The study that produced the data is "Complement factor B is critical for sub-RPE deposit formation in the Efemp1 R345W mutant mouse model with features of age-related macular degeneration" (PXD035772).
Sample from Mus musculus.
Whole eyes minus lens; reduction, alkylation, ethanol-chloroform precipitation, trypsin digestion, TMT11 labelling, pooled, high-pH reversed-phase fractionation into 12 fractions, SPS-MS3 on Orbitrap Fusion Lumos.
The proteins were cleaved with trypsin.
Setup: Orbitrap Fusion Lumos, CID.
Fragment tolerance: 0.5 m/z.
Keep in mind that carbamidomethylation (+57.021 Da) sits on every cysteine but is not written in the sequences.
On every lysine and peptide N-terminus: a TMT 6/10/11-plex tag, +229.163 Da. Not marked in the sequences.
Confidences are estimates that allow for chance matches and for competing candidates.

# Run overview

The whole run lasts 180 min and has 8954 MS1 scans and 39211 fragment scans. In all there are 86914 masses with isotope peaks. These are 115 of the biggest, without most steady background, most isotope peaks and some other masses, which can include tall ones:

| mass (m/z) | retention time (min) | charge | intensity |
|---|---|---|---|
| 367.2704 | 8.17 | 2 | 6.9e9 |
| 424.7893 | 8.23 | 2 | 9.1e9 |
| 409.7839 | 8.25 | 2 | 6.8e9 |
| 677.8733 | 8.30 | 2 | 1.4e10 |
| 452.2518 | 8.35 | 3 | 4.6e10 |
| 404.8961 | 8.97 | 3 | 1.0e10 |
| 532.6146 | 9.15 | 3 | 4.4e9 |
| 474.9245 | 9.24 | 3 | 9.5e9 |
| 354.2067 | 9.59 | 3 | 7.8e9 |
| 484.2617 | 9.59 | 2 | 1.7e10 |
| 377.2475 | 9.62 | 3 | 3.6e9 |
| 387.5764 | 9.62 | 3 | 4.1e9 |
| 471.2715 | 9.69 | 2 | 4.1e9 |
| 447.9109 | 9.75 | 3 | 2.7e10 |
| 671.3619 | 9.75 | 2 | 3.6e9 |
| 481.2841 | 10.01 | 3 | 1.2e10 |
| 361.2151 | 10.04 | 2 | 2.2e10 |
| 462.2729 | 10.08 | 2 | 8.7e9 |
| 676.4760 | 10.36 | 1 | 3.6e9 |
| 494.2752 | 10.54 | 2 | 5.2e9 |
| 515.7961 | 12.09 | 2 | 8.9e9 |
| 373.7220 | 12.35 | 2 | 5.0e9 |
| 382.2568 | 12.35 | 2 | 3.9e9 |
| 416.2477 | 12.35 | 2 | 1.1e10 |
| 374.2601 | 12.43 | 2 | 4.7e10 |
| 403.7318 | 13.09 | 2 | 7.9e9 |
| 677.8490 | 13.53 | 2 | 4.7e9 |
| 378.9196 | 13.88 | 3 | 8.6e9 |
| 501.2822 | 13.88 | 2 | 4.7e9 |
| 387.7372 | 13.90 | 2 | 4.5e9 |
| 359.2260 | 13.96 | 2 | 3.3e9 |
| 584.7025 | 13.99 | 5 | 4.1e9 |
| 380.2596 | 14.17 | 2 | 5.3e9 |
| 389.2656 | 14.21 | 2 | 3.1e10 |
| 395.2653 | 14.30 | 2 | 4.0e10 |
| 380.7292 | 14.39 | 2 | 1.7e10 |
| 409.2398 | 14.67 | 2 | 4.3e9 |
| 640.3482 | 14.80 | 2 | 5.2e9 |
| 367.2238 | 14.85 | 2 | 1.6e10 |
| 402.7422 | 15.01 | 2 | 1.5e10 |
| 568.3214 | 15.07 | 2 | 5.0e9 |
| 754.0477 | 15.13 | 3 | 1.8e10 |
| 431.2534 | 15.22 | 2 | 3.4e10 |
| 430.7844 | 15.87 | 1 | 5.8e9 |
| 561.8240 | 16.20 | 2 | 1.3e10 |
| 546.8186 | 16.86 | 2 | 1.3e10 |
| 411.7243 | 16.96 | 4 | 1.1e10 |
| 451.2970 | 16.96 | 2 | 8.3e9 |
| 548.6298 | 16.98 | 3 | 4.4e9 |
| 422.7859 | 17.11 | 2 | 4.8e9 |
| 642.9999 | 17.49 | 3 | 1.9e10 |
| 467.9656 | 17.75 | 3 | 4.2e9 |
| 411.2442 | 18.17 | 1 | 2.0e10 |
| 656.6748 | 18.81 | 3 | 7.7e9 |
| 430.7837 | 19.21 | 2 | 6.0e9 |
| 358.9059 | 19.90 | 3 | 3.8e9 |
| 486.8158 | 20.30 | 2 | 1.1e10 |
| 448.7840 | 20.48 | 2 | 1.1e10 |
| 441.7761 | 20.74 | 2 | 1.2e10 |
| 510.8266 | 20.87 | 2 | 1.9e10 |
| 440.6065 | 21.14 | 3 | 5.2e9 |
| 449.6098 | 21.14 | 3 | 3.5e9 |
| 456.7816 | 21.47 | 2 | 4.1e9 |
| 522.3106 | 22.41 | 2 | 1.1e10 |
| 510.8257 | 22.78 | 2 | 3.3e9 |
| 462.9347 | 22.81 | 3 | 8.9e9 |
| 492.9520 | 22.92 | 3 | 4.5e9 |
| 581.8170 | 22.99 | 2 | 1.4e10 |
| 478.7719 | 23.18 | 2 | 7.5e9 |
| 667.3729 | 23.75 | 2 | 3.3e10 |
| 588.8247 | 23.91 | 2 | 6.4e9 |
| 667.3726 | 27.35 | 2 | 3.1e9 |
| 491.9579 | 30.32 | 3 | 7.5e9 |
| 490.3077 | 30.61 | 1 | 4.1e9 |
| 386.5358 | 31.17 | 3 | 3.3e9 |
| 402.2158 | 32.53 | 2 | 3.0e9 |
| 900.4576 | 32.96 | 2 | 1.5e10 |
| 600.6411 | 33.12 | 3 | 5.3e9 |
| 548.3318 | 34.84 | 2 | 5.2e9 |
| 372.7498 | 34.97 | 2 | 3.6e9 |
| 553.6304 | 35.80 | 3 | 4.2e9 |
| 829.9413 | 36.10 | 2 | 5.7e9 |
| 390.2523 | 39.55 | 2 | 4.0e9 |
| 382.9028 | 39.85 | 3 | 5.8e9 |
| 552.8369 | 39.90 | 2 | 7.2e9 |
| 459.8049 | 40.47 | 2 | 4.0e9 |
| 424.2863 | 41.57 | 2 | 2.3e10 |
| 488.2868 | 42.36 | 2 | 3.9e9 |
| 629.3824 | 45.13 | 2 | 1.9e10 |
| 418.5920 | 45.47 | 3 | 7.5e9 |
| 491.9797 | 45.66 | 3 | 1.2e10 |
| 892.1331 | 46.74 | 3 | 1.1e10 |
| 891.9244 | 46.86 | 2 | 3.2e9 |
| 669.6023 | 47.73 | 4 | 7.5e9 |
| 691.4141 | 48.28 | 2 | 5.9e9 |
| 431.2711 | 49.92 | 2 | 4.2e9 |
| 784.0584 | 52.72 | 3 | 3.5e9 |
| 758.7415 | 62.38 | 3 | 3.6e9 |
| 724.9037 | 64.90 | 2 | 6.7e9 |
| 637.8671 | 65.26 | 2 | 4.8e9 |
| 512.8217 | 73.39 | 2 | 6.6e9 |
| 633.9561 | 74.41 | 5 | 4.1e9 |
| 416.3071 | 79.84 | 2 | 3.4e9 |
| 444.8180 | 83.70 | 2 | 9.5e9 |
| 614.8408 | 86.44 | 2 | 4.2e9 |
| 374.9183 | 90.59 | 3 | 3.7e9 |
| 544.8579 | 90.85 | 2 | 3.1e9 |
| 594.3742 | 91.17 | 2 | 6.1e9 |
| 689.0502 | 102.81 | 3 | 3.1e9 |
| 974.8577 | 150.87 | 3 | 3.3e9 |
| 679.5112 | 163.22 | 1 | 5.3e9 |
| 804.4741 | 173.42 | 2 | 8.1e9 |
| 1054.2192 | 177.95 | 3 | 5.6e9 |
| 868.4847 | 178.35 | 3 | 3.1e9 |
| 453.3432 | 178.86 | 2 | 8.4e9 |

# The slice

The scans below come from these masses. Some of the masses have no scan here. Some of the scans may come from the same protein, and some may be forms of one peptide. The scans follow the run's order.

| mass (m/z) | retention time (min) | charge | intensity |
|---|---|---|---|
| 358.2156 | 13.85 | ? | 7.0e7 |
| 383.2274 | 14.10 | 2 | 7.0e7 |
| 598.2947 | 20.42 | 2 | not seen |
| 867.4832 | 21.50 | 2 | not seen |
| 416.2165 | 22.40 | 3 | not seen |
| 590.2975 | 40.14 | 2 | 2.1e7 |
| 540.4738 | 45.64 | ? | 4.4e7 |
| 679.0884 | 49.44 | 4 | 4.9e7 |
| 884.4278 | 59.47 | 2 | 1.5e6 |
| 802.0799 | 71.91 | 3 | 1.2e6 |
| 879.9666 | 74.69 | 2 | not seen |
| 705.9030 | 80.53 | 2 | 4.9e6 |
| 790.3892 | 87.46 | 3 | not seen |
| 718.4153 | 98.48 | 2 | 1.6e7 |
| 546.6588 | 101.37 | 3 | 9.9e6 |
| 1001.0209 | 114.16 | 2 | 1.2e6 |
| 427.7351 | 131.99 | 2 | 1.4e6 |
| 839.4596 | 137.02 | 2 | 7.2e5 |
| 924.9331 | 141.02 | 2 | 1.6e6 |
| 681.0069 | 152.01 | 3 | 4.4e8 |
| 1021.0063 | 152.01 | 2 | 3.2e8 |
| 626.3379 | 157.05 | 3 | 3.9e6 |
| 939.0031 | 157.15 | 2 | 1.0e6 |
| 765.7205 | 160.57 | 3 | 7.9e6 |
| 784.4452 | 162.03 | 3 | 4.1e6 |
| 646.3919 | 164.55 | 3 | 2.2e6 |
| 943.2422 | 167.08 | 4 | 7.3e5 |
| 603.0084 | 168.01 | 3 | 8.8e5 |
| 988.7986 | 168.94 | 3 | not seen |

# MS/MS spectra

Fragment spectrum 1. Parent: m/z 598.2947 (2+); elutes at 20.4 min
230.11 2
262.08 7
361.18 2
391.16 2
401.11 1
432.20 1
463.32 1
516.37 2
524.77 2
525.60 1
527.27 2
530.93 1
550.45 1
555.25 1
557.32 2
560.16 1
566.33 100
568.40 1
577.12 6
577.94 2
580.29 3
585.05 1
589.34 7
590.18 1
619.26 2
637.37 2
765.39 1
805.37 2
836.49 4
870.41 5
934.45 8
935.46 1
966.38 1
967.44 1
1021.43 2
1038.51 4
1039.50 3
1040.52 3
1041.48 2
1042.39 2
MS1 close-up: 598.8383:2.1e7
Call: LM(ox)EGEESR
Estimated confidence: 98%
Annotation: 262.08 -> y2, 391.16 -> y3, 577.12 -> y5, 577.94 -> y5 isotope, 589.34 -> prec-H2O 2+, 805.37 -> b5, 934.45 -> b6, 935.46 -> b6 isotope, 1021.43 -> b7

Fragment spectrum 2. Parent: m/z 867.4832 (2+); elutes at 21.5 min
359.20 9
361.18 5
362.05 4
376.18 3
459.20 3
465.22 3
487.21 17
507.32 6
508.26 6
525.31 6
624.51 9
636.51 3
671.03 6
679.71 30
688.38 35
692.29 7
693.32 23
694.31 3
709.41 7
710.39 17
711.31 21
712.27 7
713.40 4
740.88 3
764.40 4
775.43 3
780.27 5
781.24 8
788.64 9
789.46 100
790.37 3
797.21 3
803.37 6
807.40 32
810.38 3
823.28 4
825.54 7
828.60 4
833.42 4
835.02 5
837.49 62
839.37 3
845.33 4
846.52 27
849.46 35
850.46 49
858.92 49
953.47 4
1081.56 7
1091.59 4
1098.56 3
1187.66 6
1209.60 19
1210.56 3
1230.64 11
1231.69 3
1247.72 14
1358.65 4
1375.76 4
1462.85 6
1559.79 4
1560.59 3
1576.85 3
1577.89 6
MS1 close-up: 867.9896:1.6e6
Call: EQPQLQQQPRPR
Estimated confidence: 99%
Annotation: 359.20 -> b1, 459.20 -> a2, 487.21 -> b2, 507.32 -> y4-H2O, 508.26 -> y4-NH3, 525.31 -> y4, 624.51 -> y10 2+, 688.38 -> y11 2+, 764.40 -> y6-NH3, 807.40 -> b5-H2O, 825.54 -> b5, 858.92 -> prec-H2O 2+, 953.47 -> b6, 1081.56 -> b7, 1209.60 -> b8, 1210.56 -> b8 isotope, 1230.64 -> y10-NH3, 1231.69 -> y10-NH3 isotope, 1247.72 -> y10, 1358.65 -> y11-NH3, 1375.76 -> y11, 1462.85 -> b10, 1559.79 -> b11, 1560.59 -> b11 isotope

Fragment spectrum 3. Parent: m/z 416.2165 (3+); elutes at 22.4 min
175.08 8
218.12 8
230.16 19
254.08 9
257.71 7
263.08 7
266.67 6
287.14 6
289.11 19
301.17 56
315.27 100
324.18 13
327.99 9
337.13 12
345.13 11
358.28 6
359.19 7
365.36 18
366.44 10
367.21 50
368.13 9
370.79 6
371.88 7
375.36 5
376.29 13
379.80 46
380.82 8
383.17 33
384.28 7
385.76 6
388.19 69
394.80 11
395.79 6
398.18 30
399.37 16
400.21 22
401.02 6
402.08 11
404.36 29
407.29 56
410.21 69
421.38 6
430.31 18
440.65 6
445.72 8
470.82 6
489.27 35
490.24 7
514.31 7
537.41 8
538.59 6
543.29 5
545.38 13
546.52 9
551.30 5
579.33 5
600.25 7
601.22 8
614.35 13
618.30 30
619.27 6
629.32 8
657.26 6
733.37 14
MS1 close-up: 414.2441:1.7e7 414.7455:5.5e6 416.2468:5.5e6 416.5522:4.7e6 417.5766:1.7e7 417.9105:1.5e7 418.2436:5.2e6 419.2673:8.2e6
Call: HFDETVNR
Estimated confidence: 99%
Annotation: 175.08 -> y1, 257.71 -> b2 2+, 289.11 -> y2, 315.27 -> b3 2+, 367.21 -> b1 or y6 2+, 379.80 -> b4 2+, 388.19 -> y3, 410.21 -> prec-H2O 3+, 430.31 -> b5 2+, 440.65 -> y7 2+, 489.27 -> y4, 490.24 -> y4 isotope, 514.31 -> b2, 600.25 -> y5-H2O, 601.22 -> a3 or y5-NH3, 618.30 -> y5, 619.27 -> y5 isotope, 629.32 -> b3, 733.37 -> y6

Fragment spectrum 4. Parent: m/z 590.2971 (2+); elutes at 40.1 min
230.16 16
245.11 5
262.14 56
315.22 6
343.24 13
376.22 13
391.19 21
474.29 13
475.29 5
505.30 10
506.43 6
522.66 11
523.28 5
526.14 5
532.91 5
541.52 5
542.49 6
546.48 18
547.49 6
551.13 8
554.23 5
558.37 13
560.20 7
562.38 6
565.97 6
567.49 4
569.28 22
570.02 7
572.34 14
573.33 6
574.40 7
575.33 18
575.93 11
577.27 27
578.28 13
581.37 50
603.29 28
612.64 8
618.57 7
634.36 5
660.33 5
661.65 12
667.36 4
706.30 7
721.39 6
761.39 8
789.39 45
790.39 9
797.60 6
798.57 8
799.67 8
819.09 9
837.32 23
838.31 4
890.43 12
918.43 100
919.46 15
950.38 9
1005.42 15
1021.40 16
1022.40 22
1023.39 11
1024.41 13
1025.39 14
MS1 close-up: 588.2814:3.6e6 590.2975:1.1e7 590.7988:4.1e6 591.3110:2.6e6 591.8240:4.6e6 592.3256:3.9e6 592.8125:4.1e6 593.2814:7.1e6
Against scan 1, this peptide measures about 16.00 Da lighter. Shared peaks include scan 1's y2, y3 and y5. Shifted by that mass: scan 1's b5 to 789.39, b6 to 918.43, b7 to 1005.42.
Call: LMEGEESR
Estimated confidence: 99%
Annotation: 245.11 -> y2-NH3, 262.14 -> y2, 315.22 -> a1, 343.24 -> b1, 391.19 -> y3, 474.29 -> b2, 475.29 -> b2 isotope, 560.20 -> y5-NH3, 575.33 -> a3, 577.27 -> y5, 578.28 -> y5 isotope, 581.37 -> prec-H2O 2+, 603.29 -> b3, 660.33 -> b4, 706.30 -> y6, 761.39 -> a5, 789.39 -> b5, 790.39 -> b5 isotope, 837.32 -> y7, 838.31 -> y7 isotope, 890.43 -> a6, 918.43 -> b6, 919.46 -> b6 isotope, 1005.42 -> b7

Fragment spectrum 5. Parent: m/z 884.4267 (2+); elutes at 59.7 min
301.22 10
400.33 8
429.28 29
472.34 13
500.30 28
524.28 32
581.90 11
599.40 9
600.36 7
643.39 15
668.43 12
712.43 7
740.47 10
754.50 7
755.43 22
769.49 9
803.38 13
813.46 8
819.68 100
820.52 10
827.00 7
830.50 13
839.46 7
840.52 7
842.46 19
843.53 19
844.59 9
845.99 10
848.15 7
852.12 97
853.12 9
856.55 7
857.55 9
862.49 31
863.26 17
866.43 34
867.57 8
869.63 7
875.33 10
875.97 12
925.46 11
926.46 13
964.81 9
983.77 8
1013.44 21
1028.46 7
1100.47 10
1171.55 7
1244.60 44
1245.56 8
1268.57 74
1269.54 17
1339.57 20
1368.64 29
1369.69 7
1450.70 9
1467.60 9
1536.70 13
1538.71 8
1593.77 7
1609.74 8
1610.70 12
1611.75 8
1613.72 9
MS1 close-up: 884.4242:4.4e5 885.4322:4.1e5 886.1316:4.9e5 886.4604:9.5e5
Call: AQAPASPYNDYEGR
Estimated confidence: 99%
Annotation: 301.22 -> b1, 429.28 -> b2, 472.34 -> a3, 500.30 -> b3, 524.28 -> y4, 668.43 -> b5, 755.43 -> b6, 875.33 -> prec-H2O 2+, 1013.44 -> y8, 1100.47 -> y9, 1171.55 -> y10, 1244.60 -> b10, 1245.56 -> b10 isotope, 1268.57 -> y11, 1269.54 -> y11 isotope, 1339.57 -> y12, 1450.70 -> y13-NH3, 1467.60 -> y13, 1536.70 -> b12, 1593.77 -> b13

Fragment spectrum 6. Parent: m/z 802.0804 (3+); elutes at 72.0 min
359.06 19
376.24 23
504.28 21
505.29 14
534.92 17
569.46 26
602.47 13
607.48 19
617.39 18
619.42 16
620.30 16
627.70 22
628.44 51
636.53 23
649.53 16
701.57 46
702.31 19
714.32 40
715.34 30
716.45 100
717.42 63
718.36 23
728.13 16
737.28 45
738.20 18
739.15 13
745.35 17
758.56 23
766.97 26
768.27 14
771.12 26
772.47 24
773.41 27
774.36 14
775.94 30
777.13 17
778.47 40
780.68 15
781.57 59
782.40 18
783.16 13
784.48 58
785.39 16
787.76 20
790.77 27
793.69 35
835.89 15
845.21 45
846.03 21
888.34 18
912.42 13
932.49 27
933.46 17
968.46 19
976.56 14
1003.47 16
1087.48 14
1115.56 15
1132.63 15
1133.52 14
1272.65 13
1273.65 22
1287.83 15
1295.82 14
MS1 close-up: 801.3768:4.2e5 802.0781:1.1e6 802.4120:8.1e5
Call: SPTAQSPTSSVEAESPDQK
Estimated confidence: 90%
Annotation: 376.24 -> y1, 504.28 -> y2, 619.42 -> y3, 701.57 -> b12 2+, 714.32 -> b5, 716.45 -> y4, 737.28 -> b13 2+, 784.48 -> b6-NH3, 785.39 -> b6-NH3 isotope, 845.21 -> b15 2+, 932.49 -> y6, 933.46 -> y6 isotope, 1003.47 -> y7, 1115.56 -> y8-NH3, 1132.63 -> y8, 1133.52 -> y8 isotope, 1272.65 -> b11

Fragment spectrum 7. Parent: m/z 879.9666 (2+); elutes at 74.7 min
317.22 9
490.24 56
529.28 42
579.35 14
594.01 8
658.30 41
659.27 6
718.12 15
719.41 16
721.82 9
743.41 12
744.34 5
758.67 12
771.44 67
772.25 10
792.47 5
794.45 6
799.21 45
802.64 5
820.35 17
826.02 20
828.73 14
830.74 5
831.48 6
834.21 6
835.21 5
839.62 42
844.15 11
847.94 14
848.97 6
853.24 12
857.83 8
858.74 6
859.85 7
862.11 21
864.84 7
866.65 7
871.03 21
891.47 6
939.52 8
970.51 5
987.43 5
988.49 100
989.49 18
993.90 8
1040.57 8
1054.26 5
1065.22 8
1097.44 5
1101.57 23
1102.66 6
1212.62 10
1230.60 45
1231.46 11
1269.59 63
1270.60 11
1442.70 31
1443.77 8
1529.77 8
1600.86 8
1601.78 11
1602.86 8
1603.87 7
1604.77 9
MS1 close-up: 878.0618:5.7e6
Call: SPDELPATGGDGGK
Estimated confidence: 99%
Annotation: 317.22 -> b1, 490.24 -> y3, 529.28 -> b3, 658.30 -> b4, 659.27 -> b4 isotope, 719.41 -> y6, 721.82 -> y13 2+, 743.41 -> a5, 771.44 -> b5, 772.25 -> b5 isotope, 820.35 -> y7, 871.03 -> prec-H2O 2+, 891.47 -> y8, 939.52 -> b7, 970.51 -> y9-H2O, 988.49 -> y9, 989.49 -> y9 isotope, 1040.57 -> b8, 1097.44 -> b9, 1101.57 -> y10, 1102.66 -> y10 isotope, 1212.62 -> y11-H2O, 1230.60 -> y11, 1231.46 -> y11 isotope, 1269.59 -> b11, 1270.60 -> b11 isotope, 1442.70 -> y13, 1443.77 -> y13 isotope

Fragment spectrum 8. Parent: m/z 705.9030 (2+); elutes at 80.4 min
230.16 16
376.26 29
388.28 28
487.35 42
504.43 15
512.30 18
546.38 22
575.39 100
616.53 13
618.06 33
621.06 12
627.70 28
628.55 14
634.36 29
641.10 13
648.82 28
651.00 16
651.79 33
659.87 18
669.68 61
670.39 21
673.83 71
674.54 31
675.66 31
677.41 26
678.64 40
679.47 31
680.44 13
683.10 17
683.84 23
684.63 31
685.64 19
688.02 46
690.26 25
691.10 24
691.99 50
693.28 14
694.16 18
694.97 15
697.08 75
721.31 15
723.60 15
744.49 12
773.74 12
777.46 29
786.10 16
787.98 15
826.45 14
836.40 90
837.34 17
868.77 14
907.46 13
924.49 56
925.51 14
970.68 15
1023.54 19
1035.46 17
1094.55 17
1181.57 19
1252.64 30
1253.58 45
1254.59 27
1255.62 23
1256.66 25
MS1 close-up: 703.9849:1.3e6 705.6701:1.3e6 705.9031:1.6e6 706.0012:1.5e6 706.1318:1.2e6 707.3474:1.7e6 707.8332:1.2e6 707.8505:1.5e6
Call: SAVFSDAQK
Estimated confidence: 99%
Annotation: 376.26 -> y1, 388.28 -> b2, 487.35 -> b3, 504.43 -> y2, 512.30 -> y7 2+, 575.39 -> y3, 634.36 -> b4, 690.26 -> y4, 697.08 -> prec-H2O 2+, 721.31 -> b5, 777.46 -> y5, 836.40 -> b6, 837.34 -> b6 isotope, 907.46 -> b7, 924.49 -> y6, 925.51 -> y6 isotope, 1023.54 -> y7, 1035.46 -> b8, 1094.55 -> y8

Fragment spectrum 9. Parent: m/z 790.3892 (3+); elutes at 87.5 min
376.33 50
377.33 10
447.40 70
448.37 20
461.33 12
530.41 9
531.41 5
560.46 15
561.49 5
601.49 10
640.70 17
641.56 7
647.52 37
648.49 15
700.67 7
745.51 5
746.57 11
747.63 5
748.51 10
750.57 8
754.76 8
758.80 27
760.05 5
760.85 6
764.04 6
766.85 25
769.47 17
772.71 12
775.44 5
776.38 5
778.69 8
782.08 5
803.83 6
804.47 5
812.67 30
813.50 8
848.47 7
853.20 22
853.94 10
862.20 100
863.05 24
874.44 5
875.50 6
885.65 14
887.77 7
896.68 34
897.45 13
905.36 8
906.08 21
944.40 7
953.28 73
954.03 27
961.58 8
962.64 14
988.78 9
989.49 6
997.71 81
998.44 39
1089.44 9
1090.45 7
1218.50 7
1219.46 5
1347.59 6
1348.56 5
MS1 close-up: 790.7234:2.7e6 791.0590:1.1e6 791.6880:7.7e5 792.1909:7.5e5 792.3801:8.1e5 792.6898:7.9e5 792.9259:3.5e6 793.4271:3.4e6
Call: SGSPSDNSGAEEM(ox)EVSLAK
Estimated confidence: 99%
Annotation: 376.33 -> y1, 377.33 -> y1 isotope, 447.40 -> y2, 448.37 -> y2 isotope, 461.33 -> b3, 530.41 -> a4, 560.46 -> y3, 561.49 -> y3 isotope, 640.70 -> y9 2+, 647.52 -> y4, 648.49 -> y4 isotope, 746.57 -> y5, 747.63 -> y5 isotope, 748.51 -> y12 2+, 812.67 -> b14 2+, 862.20 -> b15 2+, 874.44 -> b7, 875.50 -> y6, 896.68 -> b16-H2O 2+, 905.36 -> b16 2+, 944.40 -> b8-NH3, 953.28 -> b17-H2O 2+, 961.58 -> b8, 997.71 -> b18 2+, 998.44 -> y17 2+, 1089.44 -> b10, 1090.45 -> b10 isotope, 1218.50 -> b11, 1219.46 -> b11 isotope, 1347.59 -> b12, 1348.56 -> b12 isotope

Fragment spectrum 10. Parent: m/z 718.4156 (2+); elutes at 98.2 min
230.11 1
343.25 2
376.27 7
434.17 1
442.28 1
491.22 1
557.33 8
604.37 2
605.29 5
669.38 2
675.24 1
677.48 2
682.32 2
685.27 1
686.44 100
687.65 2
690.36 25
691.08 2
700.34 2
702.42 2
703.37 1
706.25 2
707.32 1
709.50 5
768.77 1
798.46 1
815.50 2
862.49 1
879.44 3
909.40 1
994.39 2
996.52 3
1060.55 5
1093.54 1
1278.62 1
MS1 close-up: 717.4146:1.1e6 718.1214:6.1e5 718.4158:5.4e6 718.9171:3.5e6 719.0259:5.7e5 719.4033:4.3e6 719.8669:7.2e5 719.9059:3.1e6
Call: LVDQM(ox)IDK
Estimated confidence: 99%
Annotation: 376.27 -> y1, 557.33 -> b3, 604.37 -> y3, 709.50 -> prec-H2O 2+, 879.44 -> y5, 1060.55 -> b7

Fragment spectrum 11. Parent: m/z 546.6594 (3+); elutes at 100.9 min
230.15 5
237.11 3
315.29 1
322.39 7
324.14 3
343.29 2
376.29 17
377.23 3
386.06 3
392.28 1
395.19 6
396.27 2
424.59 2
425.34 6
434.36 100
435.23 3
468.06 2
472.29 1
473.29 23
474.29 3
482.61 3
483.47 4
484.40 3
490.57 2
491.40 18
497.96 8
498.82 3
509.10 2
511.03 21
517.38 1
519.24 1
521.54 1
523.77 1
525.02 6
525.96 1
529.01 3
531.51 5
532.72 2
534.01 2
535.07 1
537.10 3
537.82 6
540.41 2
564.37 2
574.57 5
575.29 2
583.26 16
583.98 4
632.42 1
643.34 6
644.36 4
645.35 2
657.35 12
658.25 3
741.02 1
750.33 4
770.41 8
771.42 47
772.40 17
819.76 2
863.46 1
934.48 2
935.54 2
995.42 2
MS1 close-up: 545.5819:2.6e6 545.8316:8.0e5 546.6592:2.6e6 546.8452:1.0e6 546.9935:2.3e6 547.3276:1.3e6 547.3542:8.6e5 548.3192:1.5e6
Call: LQSVNPPEAPK
Estimated confidence: 99%
Annotation: 237.11 -> y2 2+, 343.29 -> b1, 376.29 -> y1, 377.23 -> y1 isotope, 434.36 -> y6 2+, 473.29 -> y2, 491.40 -> y7 2+, 583.26 -> b9 2+, 657.35 -> b4, 658.25 -> b4 isotope, 770.41 -> y5, 771.42 -> b5, 772.40 -> b5 isotope

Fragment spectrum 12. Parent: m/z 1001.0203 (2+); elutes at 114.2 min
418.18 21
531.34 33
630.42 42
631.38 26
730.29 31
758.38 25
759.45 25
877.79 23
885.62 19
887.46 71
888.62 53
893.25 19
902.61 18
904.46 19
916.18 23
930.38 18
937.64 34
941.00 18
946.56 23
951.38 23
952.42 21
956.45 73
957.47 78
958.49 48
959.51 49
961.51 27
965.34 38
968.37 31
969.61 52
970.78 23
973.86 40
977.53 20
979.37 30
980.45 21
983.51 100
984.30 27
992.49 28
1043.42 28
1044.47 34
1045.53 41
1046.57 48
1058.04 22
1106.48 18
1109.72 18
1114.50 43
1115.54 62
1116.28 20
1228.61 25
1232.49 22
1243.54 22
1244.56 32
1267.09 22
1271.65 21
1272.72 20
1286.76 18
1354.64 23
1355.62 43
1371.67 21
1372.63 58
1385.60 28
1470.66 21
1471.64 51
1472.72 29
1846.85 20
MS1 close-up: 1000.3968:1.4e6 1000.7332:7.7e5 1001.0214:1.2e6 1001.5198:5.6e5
Call: STLVQEASPELSPEER
Estimated confidence: 99%
Annotation: 418.18 -> b2, 531.34 -> b3, 630.42 -> b4, 730.29 -> y6, 758.38 -> b5, 887.46 -> b6, 956.45 -> y8, 1043.42 -> y9, 1045.53 -> b8, 1114.50 -> y10, 1243.54 -> y11, 1271.65 -> b10, 1272.72 -> b10 isotope, 1354.64 -> y12-NH3, 1371.67 -> y12, 1470.66 -> y13, 1471.64 -> b12, 1472.72 -> b12 isotope

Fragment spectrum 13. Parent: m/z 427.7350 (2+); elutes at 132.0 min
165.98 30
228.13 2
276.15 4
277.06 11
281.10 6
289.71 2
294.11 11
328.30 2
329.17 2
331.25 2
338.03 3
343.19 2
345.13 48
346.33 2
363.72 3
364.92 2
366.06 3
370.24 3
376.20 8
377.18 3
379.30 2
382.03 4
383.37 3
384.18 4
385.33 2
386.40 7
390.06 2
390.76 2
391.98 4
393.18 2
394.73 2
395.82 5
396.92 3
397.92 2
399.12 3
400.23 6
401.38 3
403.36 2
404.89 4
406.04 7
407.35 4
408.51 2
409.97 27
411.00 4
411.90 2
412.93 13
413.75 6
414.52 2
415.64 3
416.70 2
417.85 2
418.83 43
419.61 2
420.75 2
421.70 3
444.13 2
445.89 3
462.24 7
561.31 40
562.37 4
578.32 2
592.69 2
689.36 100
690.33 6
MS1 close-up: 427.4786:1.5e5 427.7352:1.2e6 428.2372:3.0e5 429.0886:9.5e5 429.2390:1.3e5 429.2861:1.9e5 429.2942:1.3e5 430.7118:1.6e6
Call: not identified

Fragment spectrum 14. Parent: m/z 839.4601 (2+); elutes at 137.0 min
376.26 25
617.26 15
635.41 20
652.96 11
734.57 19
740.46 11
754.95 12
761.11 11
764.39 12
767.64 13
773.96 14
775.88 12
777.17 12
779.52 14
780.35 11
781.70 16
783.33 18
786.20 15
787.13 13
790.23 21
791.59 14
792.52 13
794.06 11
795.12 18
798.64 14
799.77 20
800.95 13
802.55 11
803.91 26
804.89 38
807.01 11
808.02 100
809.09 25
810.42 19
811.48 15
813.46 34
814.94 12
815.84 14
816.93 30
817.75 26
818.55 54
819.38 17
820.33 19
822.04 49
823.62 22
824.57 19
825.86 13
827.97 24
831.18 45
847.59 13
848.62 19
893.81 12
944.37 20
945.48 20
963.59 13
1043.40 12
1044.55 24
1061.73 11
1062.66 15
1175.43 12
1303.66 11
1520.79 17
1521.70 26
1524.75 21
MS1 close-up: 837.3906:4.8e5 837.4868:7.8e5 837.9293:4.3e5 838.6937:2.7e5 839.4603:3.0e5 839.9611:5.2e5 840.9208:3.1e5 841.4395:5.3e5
Call: EEEVDLVMQK
Estimated confidence: 98%
Annotation: 376.26 -> y1, 617.26 -> b3, 635.41 -> y3, 734.57 -> y4, 813.46 -> b5-H2O, 847.59 -> y5, 944.37 -> b6, 945.48 -> y6-NH3, 1043.40 -> b7, 1044.55 -> y7-NH3, 1061.73 -> y7

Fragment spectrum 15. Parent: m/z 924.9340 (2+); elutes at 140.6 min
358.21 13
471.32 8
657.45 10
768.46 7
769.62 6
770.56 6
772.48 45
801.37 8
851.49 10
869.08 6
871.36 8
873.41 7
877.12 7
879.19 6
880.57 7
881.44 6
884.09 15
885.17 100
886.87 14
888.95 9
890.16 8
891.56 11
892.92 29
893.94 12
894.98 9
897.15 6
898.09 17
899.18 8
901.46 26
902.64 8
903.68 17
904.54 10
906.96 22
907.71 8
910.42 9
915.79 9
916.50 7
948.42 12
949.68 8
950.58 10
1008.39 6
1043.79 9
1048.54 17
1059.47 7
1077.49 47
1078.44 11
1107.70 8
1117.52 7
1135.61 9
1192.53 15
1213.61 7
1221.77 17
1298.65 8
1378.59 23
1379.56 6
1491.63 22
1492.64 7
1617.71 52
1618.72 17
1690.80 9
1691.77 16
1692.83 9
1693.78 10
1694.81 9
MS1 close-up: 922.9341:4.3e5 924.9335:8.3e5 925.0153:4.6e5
Call: QLGEDEFSYGFDGR
Estimated confidence: 99%
Annotation: 358.21 -> b1, 471.32 -> b2, 657.45 -> b4, 772.48 -> b5, 801.37 -> y7, 873.41 -> a6, 901.46 -> b6, 902.64 -> b6 isotope, 915.79 -> prec-H2O 2+, 948.42 -> y8, 1048.54 -> b7, 1059.47 -> y9-H2O, 1077.49 -> y9, 1078.44 -> y9 isotope, 1107.70 -> a8, 1117.52 -> b8-H2O, 1135.61 -> b8, 1192.53 -> y10, 1298.65 -> b9, 1378.59 -> y12, 1379.56 -> y12 isotope, 1491.63 -> y13, 1492.64 -> y13 isotope, 1617.71 -> b12, 1618.72 -> b12 isotope

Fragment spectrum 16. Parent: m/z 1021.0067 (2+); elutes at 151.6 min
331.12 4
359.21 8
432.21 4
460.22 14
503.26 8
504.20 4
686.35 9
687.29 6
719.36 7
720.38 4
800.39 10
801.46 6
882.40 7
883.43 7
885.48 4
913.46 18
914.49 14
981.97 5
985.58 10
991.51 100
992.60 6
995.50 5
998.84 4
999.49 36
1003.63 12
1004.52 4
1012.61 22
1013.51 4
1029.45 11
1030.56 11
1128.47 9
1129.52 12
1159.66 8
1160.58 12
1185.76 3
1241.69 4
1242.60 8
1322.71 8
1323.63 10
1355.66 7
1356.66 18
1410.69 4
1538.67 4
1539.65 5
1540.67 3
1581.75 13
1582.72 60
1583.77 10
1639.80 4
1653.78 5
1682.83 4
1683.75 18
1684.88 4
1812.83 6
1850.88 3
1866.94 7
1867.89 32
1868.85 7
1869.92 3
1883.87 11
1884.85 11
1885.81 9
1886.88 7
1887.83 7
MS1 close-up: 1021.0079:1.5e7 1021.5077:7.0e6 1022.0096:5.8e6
Call: ETPENLVFYSENVDR
Estimated confidence: 99%
Annotation: 331.12 -> a1, 359.21 -> b1, 432.21 -> a2, 460.22 -> b2, 503.26 -> y4, 686.35 -> b4, 719.36 -> y6, 720.38 -> y6 isotope, 800.39 -> b5, 801.46 -> b5 isotope, 882.40 -> y7, 885.48 -> a6, 913.46 -> b6, 995.50 -> b7-NH3, 1029.45 -> y8, 1128.47 -> y9, 1159.66 -> b8, 1241.69 -> y10, 1322.71 -> b9, 1355.66 -> y11, 1538.67 -> b11, 1539.65 -> b11 isotope, 1581.75 -> y13, 1682.83 -> y14, 1866.94 -> b14

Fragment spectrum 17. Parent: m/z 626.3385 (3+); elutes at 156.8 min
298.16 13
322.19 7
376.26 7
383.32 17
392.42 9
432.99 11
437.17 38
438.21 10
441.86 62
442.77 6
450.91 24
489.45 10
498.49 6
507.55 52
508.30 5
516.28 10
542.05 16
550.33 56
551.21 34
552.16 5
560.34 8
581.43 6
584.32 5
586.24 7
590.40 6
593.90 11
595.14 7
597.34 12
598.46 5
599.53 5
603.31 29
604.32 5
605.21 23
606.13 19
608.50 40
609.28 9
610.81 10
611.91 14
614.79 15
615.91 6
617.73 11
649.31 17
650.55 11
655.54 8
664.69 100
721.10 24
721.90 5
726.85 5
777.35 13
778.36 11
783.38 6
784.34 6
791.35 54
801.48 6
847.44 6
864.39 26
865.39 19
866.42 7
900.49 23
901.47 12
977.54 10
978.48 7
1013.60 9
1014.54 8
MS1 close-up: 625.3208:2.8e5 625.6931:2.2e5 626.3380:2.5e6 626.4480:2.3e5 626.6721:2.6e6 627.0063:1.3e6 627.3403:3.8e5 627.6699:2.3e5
Call: ASQPTSVISQVIDM(ox)R
Estimated confidence: 99%
Annotation: 322.19 -> y2, 432.99 -> y7 2+, 437.17 -> y3, 438.21 -> y3 isotope, 441.86 -> b7-H2O 2+, 450.91 -> b7 2+, 489.45 -> y8 2+, 507.55 -> b8 2+, 516.28 -> b3, 550.33 -> y4, 614.79 -> b10 2+, 649.31 -> y5, 655.54 -> b11-H2O 2+, 664.69 -> b11 2+, 721.10 -> b12 2+, 777.35 -> y6, 783.38 -> b6-H2O, 784.34 -> b6-NH3, 801.48 -> b6, 864.39 -> y7, 900.49 -> b7, 901.47 -> b7 isotope, 977.54 -> y8, 978.48 -> y8 isotope, 1013.60 -> b8

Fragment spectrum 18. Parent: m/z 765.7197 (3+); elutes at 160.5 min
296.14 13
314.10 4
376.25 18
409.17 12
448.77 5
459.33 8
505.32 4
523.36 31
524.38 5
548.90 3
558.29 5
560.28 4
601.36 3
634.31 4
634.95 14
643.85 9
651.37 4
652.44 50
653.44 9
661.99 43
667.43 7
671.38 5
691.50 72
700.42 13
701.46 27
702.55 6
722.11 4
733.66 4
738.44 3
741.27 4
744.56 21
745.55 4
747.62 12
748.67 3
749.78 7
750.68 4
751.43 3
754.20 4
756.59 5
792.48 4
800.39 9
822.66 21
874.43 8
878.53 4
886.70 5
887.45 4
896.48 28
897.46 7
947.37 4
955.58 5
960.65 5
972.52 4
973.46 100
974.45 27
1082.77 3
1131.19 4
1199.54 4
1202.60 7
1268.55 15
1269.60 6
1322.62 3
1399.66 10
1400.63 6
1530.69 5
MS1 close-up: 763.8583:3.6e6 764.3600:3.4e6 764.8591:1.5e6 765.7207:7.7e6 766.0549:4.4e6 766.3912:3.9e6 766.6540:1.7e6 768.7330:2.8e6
Call: EVEGDDVPESIMLEM(ox)K
Estimated confidence: 99%
Annotation: 376.25 -> y1, 448.77 -> y5 2+, 523.36 -> y2, 524.38 -> y2 isotope, 548.90 -> y7 2+, 634.31 -> y3-H2O, 634.95 -> b10-H2O 2+, 643.85 -> b10 2+, 652.44 -> y3, 653.44 -> y3 isotope, 661.99 -> y9 2+, 691.50 -> b11-H2O 2+, 700.42 -> b11 2+, 741.27 -> b5-H2O, 822.66 -> b13 2+, 874.43 -> b6, 896.48 -> y5, 897.46 -> y5 isotope, 973.46 -> b7, 974.45 -> b7 isotope, 1199.54 -> b9, 1268.55 -> b10-H2O, 1269.60 -> b10-H2O isotope, 1322.62 -> y9, 1399.66 -> b11, 1400.63 -> b11 isotope, 1530.69 -> b12

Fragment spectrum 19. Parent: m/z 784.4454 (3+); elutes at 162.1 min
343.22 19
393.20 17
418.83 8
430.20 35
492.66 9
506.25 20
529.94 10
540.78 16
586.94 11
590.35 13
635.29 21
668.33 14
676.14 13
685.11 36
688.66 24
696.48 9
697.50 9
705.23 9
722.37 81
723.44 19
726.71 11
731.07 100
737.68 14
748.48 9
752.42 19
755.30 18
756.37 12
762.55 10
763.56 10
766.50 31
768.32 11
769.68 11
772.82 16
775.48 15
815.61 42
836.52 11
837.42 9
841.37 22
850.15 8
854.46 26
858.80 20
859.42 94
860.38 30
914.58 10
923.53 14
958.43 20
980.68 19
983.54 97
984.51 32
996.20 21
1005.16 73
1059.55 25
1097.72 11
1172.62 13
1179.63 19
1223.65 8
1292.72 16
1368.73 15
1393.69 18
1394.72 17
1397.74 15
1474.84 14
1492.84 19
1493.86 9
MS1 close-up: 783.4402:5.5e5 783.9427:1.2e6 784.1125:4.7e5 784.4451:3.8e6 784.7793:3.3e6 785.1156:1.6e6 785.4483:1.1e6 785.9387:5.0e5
Call: no reliable match

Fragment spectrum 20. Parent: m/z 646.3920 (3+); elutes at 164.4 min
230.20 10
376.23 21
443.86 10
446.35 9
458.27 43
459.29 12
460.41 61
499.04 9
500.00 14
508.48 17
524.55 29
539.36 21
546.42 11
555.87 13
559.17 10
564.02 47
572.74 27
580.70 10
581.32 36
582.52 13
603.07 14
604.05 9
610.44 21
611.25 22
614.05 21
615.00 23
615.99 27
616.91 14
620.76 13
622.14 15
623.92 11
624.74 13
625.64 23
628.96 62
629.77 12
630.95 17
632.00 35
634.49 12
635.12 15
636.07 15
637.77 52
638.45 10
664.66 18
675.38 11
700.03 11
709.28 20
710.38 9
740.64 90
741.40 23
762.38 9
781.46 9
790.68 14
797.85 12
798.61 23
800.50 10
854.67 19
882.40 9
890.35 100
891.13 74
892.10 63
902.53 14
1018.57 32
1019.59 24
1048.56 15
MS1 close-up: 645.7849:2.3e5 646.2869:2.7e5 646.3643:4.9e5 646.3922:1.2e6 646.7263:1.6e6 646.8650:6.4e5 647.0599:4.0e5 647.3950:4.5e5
Call: LDTFGRPVIVAYK
Estimated confidence: 99%
Annotation: 376.23 -> y1, 458.27 -> b2, 459.29 -> b2 isotope, 460.41 -> b6 2+, 539.36 -> y2, 610.44 -> y3, 615.00 -> b9 2+, 664.66 -> b10 2+, 700.03 -> b11 2+, 709.28 -> y4, 710.38 -> y4 isotope, 740.64 -> y11 2+, 781.46 -> b12 2+, 1018.57 -> y7, 1019.59 -> y7 isotope

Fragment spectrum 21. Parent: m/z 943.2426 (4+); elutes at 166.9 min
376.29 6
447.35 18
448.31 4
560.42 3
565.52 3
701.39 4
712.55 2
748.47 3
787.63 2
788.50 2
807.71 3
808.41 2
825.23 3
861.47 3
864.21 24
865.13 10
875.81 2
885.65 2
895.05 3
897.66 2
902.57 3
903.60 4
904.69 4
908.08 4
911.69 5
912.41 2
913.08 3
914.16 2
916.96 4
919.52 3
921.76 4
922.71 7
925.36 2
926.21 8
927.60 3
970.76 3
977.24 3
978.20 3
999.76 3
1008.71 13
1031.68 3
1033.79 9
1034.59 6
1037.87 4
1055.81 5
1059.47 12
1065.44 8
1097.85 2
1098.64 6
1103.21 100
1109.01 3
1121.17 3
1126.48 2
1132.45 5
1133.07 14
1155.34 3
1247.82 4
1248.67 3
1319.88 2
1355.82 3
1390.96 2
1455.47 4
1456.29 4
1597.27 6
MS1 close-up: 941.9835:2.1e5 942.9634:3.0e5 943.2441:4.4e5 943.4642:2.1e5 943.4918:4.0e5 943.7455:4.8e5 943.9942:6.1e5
Call: TGAAGDSLARPEEELPEIENGQGSAAEISTIAK
Estimated confidence: 99%
Annotation: 376.29 -> y1, 447.35 -> y2, 448.31 -> y2 isotope, 560.42 -> y3, 748.47 -> y5, 861.47 -> y6, 864.21 -> b15 2+, 902.57 -> b8, 977.24 -> b17 2+, 1033.79 -> b18 2+, 1155.34 -> b20 2+, 1247.82 -> b22 2+, 1319.88 -> b24 2+, 1355.82 -> b12, 1455.47 -> b27 2+

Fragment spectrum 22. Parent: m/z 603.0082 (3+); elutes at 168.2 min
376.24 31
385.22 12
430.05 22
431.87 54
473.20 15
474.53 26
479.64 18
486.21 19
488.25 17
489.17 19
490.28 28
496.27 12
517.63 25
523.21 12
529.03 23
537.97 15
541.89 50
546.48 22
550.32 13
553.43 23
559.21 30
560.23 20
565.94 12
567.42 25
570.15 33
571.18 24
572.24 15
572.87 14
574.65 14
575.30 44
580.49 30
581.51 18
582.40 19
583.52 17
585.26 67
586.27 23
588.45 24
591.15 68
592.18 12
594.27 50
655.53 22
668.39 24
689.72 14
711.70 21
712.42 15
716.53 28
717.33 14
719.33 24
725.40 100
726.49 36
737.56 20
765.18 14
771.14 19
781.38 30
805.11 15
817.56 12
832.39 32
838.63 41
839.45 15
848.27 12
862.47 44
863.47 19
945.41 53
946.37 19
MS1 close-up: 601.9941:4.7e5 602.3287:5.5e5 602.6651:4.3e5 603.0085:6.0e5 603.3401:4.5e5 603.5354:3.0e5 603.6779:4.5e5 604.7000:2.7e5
Call: EAECILHGGLLPLR
Estimated confidence: 99%
Annotation: 385.22 -> y3, 431.87 -> y8 2+, 488.25 -> y9 2+, 541.89 -> b7 2+, 559.21 -> b3, 570.15 -> b8 2+, 655.53 -> b10 2+, 668.39 -> y6, 719.33 -> b4, 725.40 -> y7, 726.49 -> y7 isotope, 832.39 -> b5, 862.47 -> y8, 863.47 -> y8 isotope, 945.41 -> b6, 946.37 -> b6 isotope

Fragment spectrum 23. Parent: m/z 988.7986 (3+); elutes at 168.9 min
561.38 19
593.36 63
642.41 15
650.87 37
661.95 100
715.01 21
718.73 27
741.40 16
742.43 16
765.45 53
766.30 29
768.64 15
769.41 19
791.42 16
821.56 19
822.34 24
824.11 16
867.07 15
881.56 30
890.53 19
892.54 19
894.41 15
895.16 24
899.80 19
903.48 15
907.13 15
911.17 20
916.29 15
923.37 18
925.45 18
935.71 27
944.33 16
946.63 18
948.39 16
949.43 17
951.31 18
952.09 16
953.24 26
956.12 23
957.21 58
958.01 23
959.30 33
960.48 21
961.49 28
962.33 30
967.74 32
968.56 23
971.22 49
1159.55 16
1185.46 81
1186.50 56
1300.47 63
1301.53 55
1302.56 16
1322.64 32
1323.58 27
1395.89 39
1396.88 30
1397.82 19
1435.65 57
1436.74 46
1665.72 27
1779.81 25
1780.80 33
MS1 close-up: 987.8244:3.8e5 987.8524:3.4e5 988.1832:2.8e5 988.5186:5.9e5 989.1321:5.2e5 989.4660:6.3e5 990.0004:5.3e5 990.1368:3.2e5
Call: LSVLCQDNYLTQDPEEM(ox)M(ox)CK
Estimated confidence: 90%
Annotation: 593.36 -> y7 2+, 642.41 -> b4, 650.87 -> y8 2+, 661.95 -> b9 2+, 715.01 -> y9 2+, 765.45 -> y10 2+, 822.34 -> y11 2+, 824.11 -> b12-H2O 2+, 881.56 -> b13-H2O 2+, 890.53 -> b13 2+, 894.41 -> y12-H2O 2+, 903.48 -> y12 2+, 959.30 -> y5, 1159.55 -> b8, 1185.46 -> y7, 1186.50 -> y7 isotope, 1300.47 -> y8, 1301.53 -> y8 isotope, 1322.64 -> b9, 1323.58 -> b9 isotope, 1435.65 -> b10, 1436.74 -> b10 isotope, 1779.81 -> b13, 1780.80 -> b13 isotope

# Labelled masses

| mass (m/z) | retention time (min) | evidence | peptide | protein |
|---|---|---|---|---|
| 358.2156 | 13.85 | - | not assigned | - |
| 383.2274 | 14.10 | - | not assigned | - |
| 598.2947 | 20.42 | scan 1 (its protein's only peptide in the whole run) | LM(ox)EGEESR | Krt80 (or a close relative) (rests on one peptide) |
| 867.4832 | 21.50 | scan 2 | EQPQLQQQPRPR | Hsdl2 |
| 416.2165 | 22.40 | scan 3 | HFDETVNR | Rpn1 |
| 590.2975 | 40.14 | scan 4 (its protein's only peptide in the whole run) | LMEGEESR | Krt80 (or a close relative) (rests on one peptide) |
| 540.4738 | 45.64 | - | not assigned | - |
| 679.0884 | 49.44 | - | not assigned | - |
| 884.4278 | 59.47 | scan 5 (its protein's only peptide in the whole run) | AQAPASPYNDYEGR | Gprc5a (rests on one peptide) |
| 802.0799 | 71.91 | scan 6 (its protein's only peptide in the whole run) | SPTAQSPTSSVEAESPDQK | Gramd2b (rests on one peptide) |
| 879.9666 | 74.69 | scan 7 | SPDELPATGGDGGK | Diaph1 |
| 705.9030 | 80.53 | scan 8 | SAVFSDAQK | Champ1 |
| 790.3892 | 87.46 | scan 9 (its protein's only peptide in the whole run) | SGSPSDNSGAEEM(ox)EVSLAK | Akt1 (rests on one peptide) |
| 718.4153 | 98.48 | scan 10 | LVDQM(ox)IDK | Diaph1 |
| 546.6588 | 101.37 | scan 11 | LQSVNPPEAPK | Gpkow |
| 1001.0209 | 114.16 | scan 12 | STLVQEASPELSPEER | Chlsn |
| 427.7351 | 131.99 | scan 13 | not assigned | - |
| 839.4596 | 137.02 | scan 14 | EEEVDLVMQK | Cdc42bpa |
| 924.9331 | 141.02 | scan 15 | QLGEDEFSYGFDGR | Hnrnpul2 |
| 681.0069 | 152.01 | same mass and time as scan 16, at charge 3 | ETPENLVFYSENVDR | a variant or close relative of Obp1a |
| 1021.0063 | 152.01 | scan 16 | ETPENLVFYSENVDR | a variant or close relative of Obp1a |
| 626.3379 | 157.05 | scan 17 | ASQPTSVISQVIDM(ox)R | Cdc42bpa |
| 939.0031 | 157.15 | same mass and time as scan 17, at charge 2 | ASQPTSVISQVIDM(ox)R | Cdc42bpa |
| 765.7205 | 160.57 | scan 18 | EVEGDDVPESIMLEM(ox)K | Hnrnpul2 |
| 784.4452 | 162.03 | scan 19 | not assigned | - |
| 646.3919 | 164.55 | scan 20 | LDTFGRPVIVAYK | Rpn1 |
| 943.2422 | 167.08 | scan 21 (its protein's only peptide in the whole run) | TGAAGDSLARPEEELPEIENGQGSAAEISTIAK | Elfn2 (rests on one peptide) |
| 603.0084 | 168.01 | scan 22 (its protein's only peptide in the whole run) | EAECILHGGLLPLR | Syne2 (rests on one peptide) |
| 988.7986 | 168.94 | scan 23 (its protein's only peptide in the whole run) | LSVLCQDNYLTQDPEEM(ox)M(ox)CK | Cfhr4 (rests on one peptide) |

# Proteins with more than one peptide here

- Scans 3 and 20: 2 peptides of Dolichyl-diphosphooligosaccharide--protein glycosyltransferase subunit 1 (Rpn1, Q91YQ5). These scans cover residues 402-414 and 496-503 of its 608 residues.
- Scans 7 and 10: 2 peptides of Protein diaphanous homolog 1 (Diaph1, O08808). These scans cover residues 22-35 and 455-462 of its 1255 residues.
- Scans 14 and 17: 2 peptides of Serine/threonine-protein kinase MRCK alpha (Cdc42bpa, Q3UU96). These scans cover residues 604-613 and 1110-1124 of its 1719 residues.
- Scans 15 and 18: 2 peptides of Heterogeneous nuclear ribonucleoprotein U-like protein 2 (Hnrnpul2, Q00PI9). These scans cover residues 324-337 and 576-591 of its 745 residues.